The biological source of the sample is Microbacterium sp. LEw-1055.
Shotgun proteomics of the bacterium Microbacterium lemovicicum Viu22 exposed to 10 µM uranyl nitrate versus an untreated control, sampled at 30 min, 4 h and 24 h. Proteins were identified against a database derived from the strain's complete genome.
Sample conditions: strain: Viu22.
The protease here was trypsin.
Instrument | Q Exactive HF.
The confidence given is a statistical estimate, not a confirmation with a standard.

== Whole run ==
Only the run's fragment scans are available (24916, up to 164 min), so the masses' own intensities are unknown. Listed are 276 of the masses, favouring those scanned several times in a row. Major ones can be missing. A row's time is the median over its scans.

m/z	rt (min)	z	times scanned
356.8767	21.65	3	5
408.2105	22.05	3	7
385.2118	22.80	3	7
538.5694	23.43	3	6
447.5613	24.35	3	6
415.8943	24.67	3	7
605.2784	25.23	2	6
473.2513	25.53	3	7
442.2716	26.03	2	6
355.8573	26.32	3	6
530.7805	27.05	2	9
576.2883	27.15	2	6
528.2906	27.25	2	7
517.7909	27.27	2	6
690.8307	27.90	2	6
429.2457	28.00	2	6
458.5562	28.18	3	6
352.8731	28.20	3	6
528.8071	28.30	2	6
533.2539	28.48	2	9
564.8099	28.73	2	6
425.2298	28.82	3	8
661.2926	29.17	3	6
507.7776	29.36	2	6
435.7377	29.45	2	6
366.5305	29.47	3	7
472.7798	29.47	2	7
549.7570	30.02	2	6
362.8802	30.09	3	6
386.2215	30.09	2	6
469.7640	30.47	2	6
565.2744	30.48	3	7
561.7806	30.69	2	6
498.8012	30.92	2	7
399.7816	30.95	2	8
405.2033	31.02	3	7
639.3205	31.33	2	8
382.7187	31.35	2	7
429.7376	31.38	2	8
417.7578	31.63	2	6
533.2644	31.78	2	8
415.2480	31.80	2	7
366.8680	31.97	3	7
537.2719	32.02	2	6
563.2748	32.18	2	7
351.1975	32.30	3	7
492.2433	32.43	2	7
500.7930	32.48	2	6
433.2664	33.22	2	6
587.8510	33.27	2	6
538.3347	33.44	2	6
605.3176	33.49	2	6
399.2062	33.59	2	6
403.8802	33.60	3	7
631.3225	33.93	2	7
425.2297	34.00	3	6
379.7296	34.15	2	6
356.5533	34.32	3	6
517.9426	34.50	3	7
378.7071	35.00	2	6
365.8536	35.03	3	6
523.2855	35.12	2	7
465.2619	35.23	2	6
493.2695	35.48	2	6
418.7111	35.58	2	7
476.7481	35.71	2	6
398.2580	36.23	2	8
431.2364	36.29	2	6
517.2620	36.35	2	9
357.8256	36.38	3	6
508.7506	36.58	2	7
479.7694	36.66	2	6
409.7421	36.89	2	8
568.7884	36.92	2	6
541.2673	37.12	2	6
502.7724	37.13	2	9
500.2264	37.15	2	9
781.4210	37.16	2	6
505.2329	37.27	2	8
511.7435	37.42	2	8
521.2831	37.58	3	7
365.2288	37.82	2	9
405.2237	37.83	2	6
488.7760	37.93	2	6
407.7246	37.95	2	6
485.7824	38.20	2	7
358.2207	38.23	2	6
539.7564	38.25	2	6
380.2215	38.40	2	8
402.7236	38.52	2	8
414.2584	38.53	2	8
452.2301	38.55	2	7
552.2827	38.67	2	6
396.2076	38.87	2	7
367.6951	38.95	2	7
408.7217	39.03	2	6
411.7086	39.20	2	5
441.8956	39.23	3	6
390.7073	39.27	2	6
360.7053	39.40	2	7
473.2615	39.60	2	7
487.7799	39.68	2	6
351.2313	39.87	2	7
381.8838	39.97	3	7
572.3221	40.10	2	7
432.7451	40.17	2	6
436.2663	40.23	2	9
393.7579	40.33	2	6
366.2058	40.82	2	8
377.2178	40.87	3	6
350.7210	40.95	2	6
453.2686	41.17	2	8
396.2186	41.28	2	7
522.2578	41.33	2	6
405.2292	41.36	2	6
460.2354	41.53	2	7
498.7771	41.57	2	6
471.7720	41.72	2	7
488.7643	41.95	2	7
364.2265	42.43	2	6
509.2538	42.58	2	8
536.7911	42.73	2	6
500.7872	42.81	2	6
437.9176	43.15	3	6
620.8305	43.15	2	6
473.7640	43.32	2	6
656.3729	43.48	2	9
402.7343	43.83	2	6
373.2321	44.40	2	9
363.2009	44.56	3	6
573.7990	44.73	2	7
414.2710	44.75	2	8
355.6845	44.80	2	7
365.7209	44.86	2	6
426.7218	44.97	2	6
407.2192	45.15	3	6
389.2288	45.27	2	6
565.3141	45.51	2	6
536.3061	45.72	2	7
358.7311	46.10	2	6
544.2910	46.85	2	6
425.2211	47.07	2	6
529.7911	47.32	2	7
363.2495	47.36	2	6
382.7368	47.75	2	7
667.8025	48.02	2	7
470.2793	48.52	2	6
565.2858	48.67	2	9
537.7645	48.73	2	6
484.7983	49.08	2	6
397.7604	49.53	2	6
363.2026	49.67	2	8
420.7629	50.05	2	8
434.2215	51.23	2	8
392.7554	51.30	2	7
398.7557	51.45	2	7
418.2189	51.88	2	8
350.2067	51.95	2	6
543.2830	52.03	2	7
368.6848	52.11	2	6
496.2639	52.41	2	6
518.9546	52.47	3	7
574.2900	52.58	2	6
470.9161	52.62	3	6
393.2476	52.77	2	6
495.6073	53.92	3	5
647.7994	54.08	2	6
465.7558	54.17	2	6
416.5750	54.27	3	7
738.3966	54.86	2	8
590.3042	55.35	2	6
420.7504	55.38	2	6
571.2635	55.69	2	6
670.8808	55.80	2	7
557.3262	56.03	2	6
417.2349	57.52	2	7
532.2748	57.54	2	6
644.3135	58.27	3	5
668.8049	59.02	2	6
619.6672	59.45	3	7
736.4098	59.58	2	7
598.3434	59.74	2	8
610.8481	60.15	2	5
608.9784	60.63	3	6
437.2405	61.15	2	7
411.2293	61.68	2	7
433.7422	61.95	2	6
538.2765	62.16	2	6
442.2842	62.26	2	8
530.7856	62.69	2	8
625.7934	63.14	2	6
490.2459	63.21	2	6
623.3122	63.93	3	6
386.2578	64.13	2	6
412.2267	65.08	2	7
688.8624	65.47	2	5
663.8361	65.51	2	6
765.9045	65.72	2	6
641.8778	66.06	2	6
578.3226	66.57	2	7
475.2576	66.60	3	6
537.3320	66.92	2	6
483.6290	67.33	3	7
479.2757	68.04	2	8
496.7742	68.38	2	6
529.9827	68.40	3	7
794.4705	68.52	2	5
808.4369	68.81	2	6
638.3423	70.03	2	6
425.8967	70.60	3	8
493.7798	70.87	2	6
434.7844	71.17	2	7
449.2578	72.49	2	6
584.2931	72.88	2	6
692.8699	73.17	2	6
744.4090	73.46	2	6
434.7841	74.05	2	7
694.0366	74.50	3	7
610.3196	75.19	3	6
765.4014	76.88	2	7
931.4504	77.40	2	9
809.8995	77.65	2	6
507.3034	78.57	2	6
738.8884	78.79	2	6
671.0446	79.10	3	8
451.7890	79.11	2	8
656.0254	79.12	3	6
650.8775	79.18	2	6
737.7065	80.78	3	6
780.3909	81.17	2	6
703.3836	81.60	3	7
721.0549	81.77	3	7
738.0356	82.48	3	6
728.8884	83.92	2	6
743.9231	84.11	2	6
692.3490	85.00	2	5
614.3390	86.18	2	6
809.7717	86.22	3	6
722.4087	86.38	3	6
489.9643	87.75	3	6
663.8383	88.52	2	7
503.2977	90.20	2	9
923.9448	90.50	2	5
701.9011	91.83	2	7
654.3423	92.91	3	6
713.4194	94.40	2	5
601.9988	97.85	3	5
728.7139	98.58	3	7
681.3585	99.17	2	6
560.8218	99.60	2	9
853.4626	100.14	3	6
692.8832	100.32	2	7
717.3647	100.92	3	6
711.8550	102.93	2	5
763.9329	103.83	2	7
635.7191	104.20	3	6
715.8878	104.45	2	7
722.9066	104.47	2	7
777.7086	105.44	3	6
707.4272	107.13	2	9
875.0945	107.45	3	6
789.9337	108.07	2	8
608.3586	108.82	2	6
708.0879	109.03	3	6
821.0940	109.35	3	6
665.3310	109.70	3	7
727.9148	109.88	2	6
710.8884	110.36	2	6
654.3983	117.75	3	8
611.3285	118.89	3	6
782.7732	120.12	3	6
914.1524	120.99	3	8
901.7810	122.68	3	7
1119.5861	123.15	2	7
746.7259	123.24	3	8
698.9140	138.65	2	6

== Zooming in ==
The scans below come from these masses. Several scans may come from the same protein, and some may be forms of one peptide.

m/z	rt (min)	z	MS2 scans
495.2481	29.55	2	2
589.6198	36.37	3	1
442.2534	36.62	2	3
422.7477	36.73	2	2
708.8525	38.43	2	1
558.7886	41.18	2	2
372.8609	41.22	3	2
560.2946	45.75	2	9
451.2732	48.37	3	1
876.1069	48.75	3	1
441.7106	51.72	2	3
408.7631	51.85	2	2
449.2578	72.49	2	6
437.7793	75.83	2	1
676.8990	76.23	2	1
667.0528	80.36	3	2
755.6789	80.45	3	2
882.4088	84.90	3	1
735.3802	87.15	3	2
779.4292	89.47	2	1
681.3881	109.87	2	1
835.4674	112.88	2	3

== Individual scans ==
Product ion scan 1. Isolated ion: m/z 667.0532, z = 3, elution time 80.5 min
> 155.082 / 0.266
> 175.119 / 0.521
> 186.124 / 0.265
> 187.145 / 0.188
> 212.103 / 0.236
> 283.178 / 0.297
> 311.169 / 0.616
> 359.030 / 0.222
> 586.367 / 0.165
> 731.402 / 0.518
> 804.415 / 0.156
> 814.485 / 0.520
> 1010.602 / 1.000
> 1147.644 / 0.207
Possible identities:
1. GKPGGVLSGVHPVDLAAGVLR, probability 0.90
Explained peaks: internal PG at 155.082, y_1 at 175.119, b_2 at 186.124, internal PGG at 212.103, b_3 at 283.178, internal PGGV at 311.169, y_6 at 586.367, y_8 at 814.485, y_10 at 1010.602, y_11 at 1147.644

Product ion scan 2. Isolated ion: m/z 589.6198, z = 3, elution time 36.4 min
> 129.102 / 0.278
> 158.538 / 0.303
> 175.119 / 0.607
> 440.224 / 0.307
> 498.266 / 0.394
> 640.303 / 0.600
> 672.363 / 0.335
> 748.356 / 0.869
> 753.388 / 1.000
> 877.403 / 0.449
Possible identities:
1. ARPDAEIHEYSPPER, probability 0.99
Explained peaks: y_1 at 175.119, b_4 at 440.224, y_4 at 498.266, b_6 at 640.303, y_6 at 748.356, b_7 at 753.388, y_7 at 877.403

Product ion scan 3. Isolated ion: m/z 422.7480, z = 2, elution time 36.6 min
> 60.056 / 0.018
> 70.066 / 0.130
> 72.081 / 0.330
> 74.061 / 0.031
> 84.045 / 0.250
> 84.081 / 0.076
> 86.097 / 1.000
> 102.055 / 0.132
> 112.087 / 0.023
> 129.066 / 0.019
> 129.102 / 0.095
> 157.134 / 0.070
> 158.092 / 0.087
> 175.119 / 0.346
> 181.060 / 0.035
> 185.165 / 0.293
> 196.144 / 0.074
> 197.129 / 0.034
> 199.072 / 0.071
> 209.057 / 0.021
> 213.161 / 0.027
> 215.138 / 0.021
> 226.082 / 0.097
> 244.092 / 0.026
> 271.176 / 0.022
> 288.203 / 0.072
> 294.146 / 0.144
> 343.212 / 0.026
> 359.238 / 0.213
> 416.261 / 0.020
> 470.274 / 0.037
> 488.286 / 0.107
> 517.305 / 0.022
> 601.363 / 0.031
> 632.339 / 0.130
Possible identities:
1. KDLEALR, probability 0.99
From: Transketolase (tktA, A0A4Y3QP12, Microbacterium testaceum)
Explained peaks: imm E-H2O at 84.045, imm K-NH3 at 84.081, imm L/I at 86.097, imm E at 102.055, imm R-NH3 at 112.087, y_1-NH3 at 158.092, y_1 at 175.119, y_2-NH3 at 271.176, y_2 at 288.203, y_3 at 359.238, y_4-H2O at 470.274, y_4 at 488.286, y_5 at 601.363

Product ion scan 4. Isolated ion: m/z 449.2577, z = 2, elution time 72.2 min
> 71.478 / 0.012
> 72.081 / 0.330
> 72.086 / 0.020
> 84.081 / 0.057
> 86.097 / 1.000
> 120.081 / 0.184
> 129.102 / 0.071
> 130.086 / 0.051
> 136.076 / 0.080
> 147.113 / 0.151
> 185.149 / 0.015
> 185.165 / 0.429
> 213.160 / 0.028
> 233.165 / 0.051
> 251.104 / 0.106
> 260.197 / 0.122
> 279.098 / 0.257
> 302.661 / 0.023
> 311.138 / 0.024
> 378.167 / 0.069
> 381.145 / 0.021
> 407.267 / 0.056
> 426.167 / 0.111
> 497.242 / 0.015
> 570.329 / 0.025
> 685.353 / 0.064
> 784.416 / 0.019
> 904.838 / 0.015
Possible identities:
1. LVDYFIK, probability 0.99
Explained peaks: imm V at 72.081, imm K-NH3 at 84.081, imm L/I at 86.097, imm F at 120.081, y_1-H2O at 129.102, y_1-NH3 at 130.086, imm Y at 136.076, y_1 at 147.113, a_2 at 185.165, b_2 at 213.160, internal DY-CO at 251.104, y_2 at 260.197, internal DY at 279.098, internal YF at 311.138, internal VDY at 378.167, y_3 at 407.267, internal DYF at 426.167, y_4 at 570.329, y_5 at 685.353, y_6 at 784.416

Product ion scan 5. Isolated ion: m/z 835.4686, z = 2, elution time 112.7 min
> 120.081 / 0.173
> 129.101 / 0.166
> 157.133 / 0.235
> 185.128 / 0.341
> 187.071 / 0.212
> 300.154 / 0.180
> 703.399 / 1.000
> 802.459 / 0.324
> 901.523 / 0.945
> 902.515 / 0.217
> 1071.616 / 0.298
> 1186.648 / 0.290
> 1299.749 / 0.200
Possible identities:
1. ALGELDGIVVPGGFGIR, probability 0.90
Explained peaks: imm F at 120.081, a_2 at 157.133, b_2 at 185.128, internal GE at 187.071, internal LGE at 300.154, y_7 at 703.399, y_8 at 802.459, y_9 at 901.523, y_11 at 1071.616, y_12 at 1186.648, y_13 at 1299.749

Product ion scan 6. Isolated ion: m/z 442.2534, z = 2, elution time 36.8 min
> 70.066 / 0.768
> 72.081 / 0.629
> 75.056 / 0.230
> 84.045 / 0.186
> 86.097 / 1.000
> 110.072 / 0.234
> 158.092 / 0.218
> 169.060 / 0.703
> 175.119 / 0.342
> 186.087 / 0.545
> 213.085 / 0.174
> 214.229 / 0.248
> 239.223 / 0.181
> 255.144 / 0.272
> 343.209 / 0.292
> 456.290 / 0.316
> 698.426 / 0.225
Possible identities:
1. GQELIAPR, probability 0.99
Explained peaks: imm P at 70.066, imm E-H2O at 84.045, imm L/I at 86.097, a_2 at 158.092, b_2-NH3 at 169.060, y_1 at 175.119, b_2 at 186.087, y_2-NH3 at 255.144, y_3 at 343.209, y_4 at 456.290, y_6 at 698.426

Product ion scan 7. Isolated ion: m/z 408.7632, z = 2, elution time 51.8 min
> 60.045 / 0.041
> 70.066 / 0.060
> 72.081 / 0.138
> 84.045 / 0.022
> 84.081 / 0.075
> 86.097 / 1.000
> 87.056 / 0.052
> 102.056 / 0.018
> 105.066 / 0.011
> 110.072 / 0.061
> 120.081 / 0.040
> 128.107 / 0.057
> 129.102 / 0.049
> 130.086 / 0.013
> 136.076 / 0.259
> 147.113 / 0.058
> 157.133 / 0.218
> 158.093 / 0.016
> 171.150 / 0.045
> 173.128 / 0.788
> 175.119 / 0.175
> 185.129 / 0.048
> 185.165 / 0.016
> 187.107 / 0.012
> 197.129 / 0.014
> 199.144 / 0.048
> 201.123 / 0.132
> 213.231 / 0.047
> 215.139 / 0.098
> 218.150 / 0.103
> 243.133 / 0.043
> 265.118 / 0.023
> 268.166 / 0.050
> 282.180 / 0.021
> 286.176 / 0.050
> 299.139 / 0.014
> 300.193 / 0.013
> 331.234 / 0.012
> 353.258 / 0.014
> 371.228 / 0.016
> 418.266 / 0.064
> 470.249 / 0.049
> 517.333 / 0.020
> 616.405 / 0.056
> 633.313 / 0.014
Possible identities:
1. SIVVSLAK, probability 0.99
Explained peaks: a_1 at 60.045, imm V at 72.081, imm K-NH3 at 84.081, imm L/I at 86.097, y_1-H2O at 129.102, y_1-NH3 at 130.086, y_1 at 147.113, internal LA-CO at 157.133, internal VV-CO at 171.150, a_2 at 173.128, internal LA at 185.129, internal VS at 187.107, internal VV at 199.144, b_2 at 201.123, y_2 at 218.150, internal VVS-H2O at 268.166, b_3-H2O at 282.180, internal VVS at 286.176, b_3 at 300.193, y_3 at 331.234, internal VSLA at 371.228, y_4 at 418.266, y_5 at 517.333, y_6 at 616.405

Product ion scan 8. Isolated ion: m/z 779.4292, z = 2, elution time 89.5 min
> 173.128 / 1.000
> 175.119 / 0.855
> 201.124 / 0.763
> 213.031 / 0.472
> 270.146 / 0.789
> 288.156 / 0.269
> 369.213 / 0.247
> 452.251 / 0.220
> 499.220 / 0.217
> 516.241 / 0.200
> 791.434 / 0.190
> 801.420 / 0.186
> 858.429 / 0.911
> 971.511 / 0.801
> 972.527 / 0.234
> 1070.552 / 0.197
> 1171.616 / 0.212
Possible identities:
1. TVSVTVLGALTPEDR, probability 0.99
Explained peaks: a_2 at 173.128, y_1 at 175.119, b_2 at 201.124, b_3-H2O at 270.146, b_3 at 288.156, b_4-H2O at 369.213, y_4-NH3 at 499.220, y_4 at 516.241, y_7 at 801.420, y_8 at 858.429, y_9 at 971.511, y_11 at 1171.616

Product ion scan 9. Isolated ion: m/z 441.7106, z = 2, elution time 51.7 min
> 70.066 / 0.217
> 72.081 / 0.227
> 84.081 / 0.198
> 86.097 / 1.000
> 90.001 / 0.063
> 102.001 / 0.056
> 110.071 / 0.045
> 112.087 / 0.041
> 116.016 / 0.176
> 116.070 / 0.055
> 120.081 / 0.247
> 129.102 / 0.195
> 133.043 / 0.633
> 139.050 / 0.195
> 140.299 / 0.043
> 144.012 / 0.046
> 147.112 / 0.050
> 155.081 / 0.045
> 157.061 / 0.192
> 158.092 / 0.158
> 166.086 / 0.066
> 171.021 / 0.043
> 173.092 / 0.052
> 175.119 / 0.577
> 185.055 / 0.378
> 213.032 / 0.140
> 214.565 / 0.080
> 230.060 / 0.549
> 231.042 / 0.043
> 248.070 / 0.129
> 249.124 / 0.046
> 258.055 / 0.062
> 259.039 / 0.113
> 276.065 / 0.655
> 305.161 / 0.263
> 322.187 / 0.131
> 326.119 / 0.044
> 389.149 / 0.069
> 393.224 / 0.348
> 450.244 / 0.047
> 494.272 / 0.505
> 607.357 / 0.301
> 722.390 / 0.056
Possible identities:
1. C(cam)DLTAFR, probability 0.99
From: Uncharacterized protein (NS220_03580, A0A147F010, Microbacterium testaceum)
Explained peaks: imm L/I at 86.097, imm R-NH3 at 112.087, imm F at 120.081, a_1 at 133.043, internal TA-H2O at 155.081, y_1-NH3 at 158.092, internal TA at 173.092, y_1 at 175.119, a_2 at 248.070, b_2-H2O at 258.055, b_2 at 276.065, y_2-NH3 at 305.161, y_2 at 322.187, b_3 at 389.149, y_3 at 393.224, y_4 at 494.272, y_5 at 607.357, y_6 at 722.390

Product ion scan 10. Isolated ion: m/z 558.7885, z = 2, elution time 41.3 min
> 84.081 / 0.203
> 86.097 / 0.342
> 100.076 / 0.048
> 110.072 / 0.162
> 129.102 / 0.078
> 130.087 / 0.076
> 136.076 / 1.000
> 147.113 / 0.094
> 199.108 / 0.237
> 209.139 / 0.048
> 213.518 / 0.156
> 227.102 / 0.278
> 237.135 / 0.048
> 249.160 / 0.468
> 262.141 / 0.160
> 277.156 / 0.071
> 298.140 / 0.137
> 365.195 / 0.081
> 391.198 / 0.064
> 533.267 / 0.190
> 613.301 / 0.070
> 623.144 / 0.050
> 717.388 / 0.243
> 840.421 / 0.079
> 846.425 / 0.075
Possible identities:
1. YINIHVDDK, probability 0.99
Explained peaks: imm K-NH3 at 84.081, imm L/I at 86.097, imm H at 110.072, y_1-H2O at 129.102, y_1-NH3 at 130.087, imm Y at 136.076, y_1 at 147.113, internal HV-CO at 209.139, internal HV at 237.135, a_2 at 249.160, y_2 at 262.141, b_2 at 277.156, y_5-H2O^2 at 298.140, internal NIH at 365.195, b_3 at 391.198, y_5 at 613.301, y_7 at 840.421

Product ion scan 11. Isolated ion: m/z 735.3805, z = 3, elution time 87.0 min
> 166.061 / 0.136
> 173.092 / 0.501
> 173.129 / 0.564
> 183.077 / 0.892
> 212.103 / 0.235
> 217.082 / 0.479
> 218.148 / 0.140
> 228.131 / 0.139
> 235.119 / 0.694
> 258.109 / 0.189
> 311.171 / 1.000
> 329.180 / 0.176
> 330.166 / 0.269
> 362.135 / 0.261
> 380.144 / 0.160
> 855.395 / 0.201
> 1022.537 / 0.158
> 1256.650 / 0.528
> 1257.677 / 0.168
Possible identities:
1. EAGVYSEIVPHTFTAAEIAAK, probability 0.60
Explained peaks: a_2 at 173.092, b_2-H2O at 183.077, y_2 at 218.148, b_3 at 258.109, internal SEI at 330.166, internal YSE-H2O at 362.135, internal YSE at 380.144, y_10 at 1022.537, y_12 at 1256.650

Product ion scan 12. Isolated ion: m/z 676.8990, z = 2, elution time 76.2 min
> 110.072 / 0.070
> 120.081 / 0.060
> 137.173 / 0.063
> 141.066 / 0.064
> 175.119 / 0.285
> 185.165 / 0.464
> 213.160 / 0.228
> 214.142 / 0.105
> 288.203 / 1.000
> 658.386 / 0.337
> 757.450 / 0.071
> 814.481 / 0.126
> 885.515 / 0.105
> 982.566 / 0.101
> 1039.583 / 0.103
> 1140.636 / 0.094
Possible identities:
1. LVTGPAGVGVVDIR, probability 0.99
From: Fructose-1,6-bisphosphatase (MTE01_21440, A0A4Y3QML8, Microbacterium testaceum)
Explained peaks: y_1 at 175.119, a_2 at 185.165, b_2 at 213.160, y_2 at 288.203, y_6 at 658.386, y_7 at 757.450, y_8 at 814.481, y_9 at 885.515, y_10 at 982.566, y_11 at 1039.583, y_12 at 1140.636

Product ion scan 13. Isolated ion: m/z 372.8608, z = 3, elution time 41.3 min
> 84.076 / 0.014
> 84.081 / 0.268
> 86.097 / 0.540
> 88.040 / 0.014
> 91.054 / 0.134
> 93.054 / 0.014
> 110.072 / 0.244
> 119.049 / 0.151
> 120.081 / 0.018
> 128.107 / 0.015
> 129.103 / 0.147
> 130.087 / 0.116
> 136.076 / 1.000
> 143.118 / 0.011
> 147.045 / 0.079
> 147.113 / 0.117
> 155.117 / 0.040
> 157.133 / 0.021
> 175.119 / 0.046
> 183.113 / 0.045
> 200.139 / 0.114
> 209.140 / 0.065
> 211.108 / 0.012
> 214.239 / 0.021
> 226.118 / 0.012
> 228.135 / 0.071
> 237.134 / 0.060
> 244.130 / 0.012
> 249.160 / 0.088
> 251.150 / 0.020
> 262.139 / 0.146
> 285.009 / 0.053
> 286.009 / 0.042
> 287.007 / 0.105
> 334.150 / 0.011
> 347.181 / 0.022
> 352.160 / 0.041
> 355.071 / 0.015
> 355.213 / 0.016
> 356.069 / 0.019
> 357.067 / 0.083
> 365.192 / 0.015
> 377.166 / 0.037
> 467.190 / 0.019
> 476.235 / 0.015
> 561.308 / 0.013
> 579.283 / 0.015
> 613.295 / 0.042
Same neutral mass as scan 10, at another charge and at about the same time. Shared peaks include that scan's y_1, y_2 and y_5.
Possible identities:
1. YINIHVDDK, probability 0.99
Explained peaks: imm K-NH3 at 84.081, imm L/I at 86.097, imm D at 88.040, imm H at 110.072, y_1-H2O at 129.103, y_1-NH3 at 130.087, imm Y at 136.076, y_1 at 147.113, internal IN-CO at 200.139, internal HV-CO at 209.140, internal IN at 228.135, internal HV at 237.134, y_2-H2O at 244.130, a_2 at 249.160, internal IH at 251.150, y_2 at 262.139, internal HVD at 352.160, internal NIH at 365.192, y_3 at 377.166, internal HVDD at 467.190, y_4 at 476.235, y_5 at 613.295

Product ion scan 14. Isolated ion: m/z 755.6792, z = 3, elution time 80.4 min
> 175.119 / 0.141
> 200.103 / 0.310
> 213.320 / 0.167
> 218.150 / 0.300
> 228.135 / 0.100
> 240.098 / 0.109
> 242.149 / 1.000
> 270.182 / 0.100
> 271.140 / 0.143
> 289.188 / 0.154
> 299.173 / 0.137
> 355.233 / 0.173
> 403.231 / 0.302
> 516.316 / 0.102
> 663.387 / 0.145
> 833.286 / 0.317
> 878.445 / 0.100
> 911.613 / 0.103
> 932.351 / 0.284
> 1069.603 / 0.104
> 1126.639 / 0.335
Possible identities: no peptide assigned

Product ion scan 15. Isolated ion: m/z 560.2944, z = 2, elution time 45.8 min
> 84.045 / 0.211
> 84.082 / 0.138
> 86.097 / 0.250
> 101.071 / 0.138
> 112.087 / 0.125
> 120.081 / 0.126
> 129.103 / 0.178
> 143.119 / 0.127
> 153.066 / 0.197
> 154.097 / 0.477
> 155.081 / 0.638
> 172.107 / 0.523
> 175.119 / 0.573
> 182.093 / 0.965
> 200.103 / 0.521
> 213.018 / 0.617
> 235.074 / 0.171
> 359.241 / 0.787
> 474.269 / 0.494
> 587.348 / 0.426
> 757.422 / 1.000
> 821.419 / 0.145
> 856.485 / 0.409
Possible identities:
1. QAVSM(ox)IDAIR, probability 0.99
Explained peaks: imm Q-NH3 at 84.045, imm L/I at 86.097, a_1 at 101.071, imm R-NH3 at 112.087, a_2 at 172.107, y_1 at 175.119, b_2-H2O at 182.093, b_2 at 200.103, internal SM(ox) at 235.074, y_3 at 359.241, y_4 at 474.269, y_5 at 587.348, y_7-CH4SO at 757.422, y_7 at 821.419, y_8-CH4SO at 856.485

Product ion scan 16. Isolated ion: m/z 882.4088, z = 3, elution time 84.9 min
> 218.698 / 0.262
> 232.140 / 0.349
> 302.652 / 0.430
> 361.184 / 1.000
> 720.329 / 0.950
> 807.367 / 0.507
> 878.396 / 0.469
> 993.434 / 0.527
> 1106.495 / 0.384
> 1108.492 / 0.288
Possible identities:
1. VGDEFVAHSPEGAATALDASPFDEGR, probability 0.90
Explained peaks: y_2 at 232.140, y_3 at 361.184, y_6 at 720.329, y_7 at 807.367, y_8 at 878.396, y_9 at 993.434, y_10 at 1106.495

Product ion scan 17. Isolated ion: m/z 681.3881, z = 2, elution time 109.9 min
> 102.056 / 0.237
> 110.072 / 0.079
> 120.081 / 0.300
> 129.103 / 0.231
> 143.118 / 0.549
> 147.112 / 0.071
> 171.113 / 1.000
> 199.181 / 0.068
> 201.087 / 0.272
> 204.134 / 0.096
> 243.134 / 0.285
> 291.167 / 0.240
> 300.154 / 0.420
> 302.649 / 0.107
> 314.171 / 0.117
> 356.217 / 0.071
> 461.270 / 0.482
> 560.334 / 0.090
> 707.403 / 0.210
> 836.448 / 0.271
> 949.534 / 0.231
Possible identities:
1. VAELLEFVGLSGK, probability 0.99
Explained peaks: imm E at 102.056, imm F at 120.081, y_1-H2O at 129.103, a_2 at 143.118, y_1 at 147.112, b_2 at 171.113, internal AE at 201.087, y_2 at 204.134, internal EL at 243.134, y_3 at 291.167, b_3 at 300.154, internal AEL at 314.171, internal ELL at 356.217, y_5 at 461.270, y_6 at 560.334, y_7 at 707.403, y_8 at 836.448, y_9 at 949.534

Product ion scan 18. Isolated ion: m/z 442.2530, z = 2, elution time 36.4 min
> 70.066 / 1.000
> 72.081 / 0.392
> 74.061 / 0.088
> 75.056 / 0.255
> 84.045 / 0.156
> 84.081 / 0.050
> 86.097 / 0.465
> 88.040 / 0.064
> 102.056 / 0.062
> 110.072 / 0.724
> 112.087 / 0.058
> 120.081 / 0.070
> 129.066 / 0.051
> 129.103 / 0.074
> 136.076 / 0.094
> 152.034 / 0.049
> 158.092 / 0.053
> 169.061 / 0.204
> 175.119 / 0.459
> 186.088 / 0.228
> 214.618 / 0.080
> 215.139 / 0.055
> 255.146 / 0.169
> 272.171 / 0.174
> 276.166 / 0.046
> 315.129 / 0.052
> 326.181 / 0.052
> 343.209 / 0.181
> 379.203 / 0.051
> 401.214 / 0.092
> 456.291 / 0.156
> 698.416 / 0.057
Same precursor as scan 6 and at about the same time. The peaks in common include that scan's b_2, y_1, y_3, y_4 and y_6.
Possible identities:
1. GQELIAPR, probability 0.99
Explained peaks: imm P at 70.066, imm E-H2O at 84.045, imm L/I at 86.097, imm E at 102.056, imm R-NH3 at 112.087, a_2 at 158.092, b_2-NH3 at 169.061, y_1 at 175.119, b_2 at 186.088, y_2-NH3 at 255.146, y_2 at 272.171, b_3 at 315.129, y_3-NH3 at 326.181, y_3 at 343.209, y_4 at 456.291, y_6 at 698.416

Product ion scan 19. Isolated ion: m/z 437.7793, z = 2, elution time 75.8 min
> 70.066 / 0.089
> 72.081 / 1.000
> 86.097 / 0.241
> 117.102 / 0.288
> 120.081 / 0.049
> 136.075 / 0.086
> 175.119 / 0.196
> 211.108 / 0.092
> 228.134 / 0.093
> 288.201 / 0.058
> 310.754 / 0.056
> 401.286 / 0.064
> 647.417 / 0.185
Possible identities:
1. VQFVILR, probability 0.98
Explained peaks: imm V at 72.081, imm L/I at 86.097, imm F at 120.081, y_1 at 175.119, b_2-NH3 at 211.108, b_2 at 228.134, y_2 at 288.201, y_3 at 401.286, y_5 at 647.417

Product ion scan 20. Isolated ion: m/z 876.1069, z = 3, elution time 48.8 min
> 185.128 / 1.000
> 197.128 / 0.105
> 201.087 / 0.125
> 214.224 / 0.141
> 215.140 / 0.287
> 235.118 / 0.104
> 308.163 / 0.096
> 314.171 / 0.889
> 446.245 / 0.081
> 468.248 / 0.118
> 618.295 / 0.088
Possible identities:
1. LAEITAAQTGKPVEQINEDGDRDR, probability 0.60
Explained peaks: b_2 at 185.128, internal PV at 197.128, internal AE at 201.087, internal IT at 215.140, b_3 at 314.171, y_3 at 446.245, y_5 at 618.295

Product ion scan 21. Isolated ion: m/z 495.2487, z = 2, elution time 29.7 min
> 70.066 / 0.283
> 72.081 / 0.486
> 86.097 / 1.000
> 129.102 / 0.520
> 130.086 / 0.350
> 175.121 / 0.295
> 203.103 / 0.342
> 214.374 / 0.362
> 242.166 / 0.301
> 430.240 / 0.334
Possible identities:
1. TTEDLPGTR, probability 0.90
Explained peaks: imm P at 70.066, imm L/I at 86.097, y_1 at 175.121, b_2 at 203.103, y_4 at 430.240

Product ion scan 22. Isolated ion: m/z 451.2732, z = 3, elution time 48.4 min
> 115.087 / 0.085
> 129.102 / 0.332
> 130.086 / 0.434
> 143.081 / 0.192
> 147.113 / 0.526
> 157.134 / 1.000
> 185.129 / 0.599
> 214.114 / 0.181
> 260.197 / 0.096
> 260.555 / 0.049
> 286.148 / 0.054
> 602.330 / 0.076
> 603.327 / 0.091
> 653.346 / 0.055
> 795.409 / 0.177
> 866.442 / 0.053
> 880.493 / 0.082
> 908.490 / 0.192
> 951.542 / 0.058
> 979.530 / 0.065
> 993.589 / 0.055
Possible identities:
1. LAAAVDRPNALIK, probability 0.90
Explained peaks: internal AA-CO at 115.087, y_1-H2O at 129.102, y_1-NH3 at 130.086, internal AA at 143.081, y_1 at 147.113, a_2 at 157.134, b_2 at 185.129, y_2 at 260.197, a_9 at 880.493, b_9 at 908.490, a_10 at 951.542, b_10 at 979.530

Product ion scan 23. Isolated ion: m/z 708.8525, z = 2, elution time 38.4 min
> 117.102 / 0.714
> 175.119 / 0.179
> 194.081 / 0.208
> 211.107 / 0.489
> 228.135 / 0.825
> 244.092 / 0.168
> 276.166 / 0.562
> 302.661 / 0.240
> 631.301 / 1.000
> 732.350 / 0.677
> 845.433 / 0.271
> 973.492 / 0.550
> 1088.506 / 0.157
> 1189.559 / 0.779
Possible identities:
1. VQTDQLTPEETR, probability 0.99
Explained peaks: y_1 at 175.119, b_2-NH3 at 211.107, b_2 at 228.135, internal DQ at 244.092, y_2 at 276.166, y_5 at 631.301, y_6 at 732.350, y_7 at 845.433, y_8 at 973.492, y_9 at 1088.506, y_10 at 1189.559

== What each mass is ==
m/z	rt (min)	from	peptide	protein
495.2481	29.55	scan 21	TTEDLPGTR	-
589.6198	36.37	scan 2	ARPDAEIHEYSPPER	-
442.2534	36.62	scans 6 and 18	GQELIAPR	-
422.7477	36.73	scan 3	KDLEALR	tktA
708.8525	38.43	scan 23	VQTDQLTPEETR	-
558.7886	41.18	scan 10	YINIHVDDK	-
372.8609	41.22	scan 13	YINIHVDDK	-
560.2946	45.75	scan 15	QAVSM(ox)IDAIR	-
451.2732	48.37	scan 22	LAAAVDRPNALIK	-
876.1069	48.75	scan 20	LAEITAAQTGKPVEQINEDGDRDR (uncertain)	-
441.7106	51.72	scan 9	C(cam)DLTAFR	Uncharacterized protein (A0A147F010)
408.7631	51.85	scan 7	SIVVSLAK	-
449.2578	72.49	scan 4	LVDYFIK	-
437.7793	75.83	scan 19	VQFVILR	-
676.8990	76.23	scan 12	LVTGPAGVGVVDIR	Fructose-1,6-bisphosphatase (A0A4Y3QML8)
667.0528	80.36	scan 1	GKPGGVLSGVHPVDLAAGVLR	-
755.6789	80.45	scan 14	unknown	-
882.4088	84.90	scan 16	VGDEFVAHSPEGAATALDASPFDEGR	-
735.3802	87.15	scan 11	EAGVYSEIVPHTFTAAEIAAK (uncertain)	-
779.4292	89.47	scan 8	TVSVTVLGALTPEDR	-
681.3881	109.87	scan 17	VAELLEFVGLSGK	-
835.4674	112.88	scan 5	ALGELDGIVVPGGFGIR	-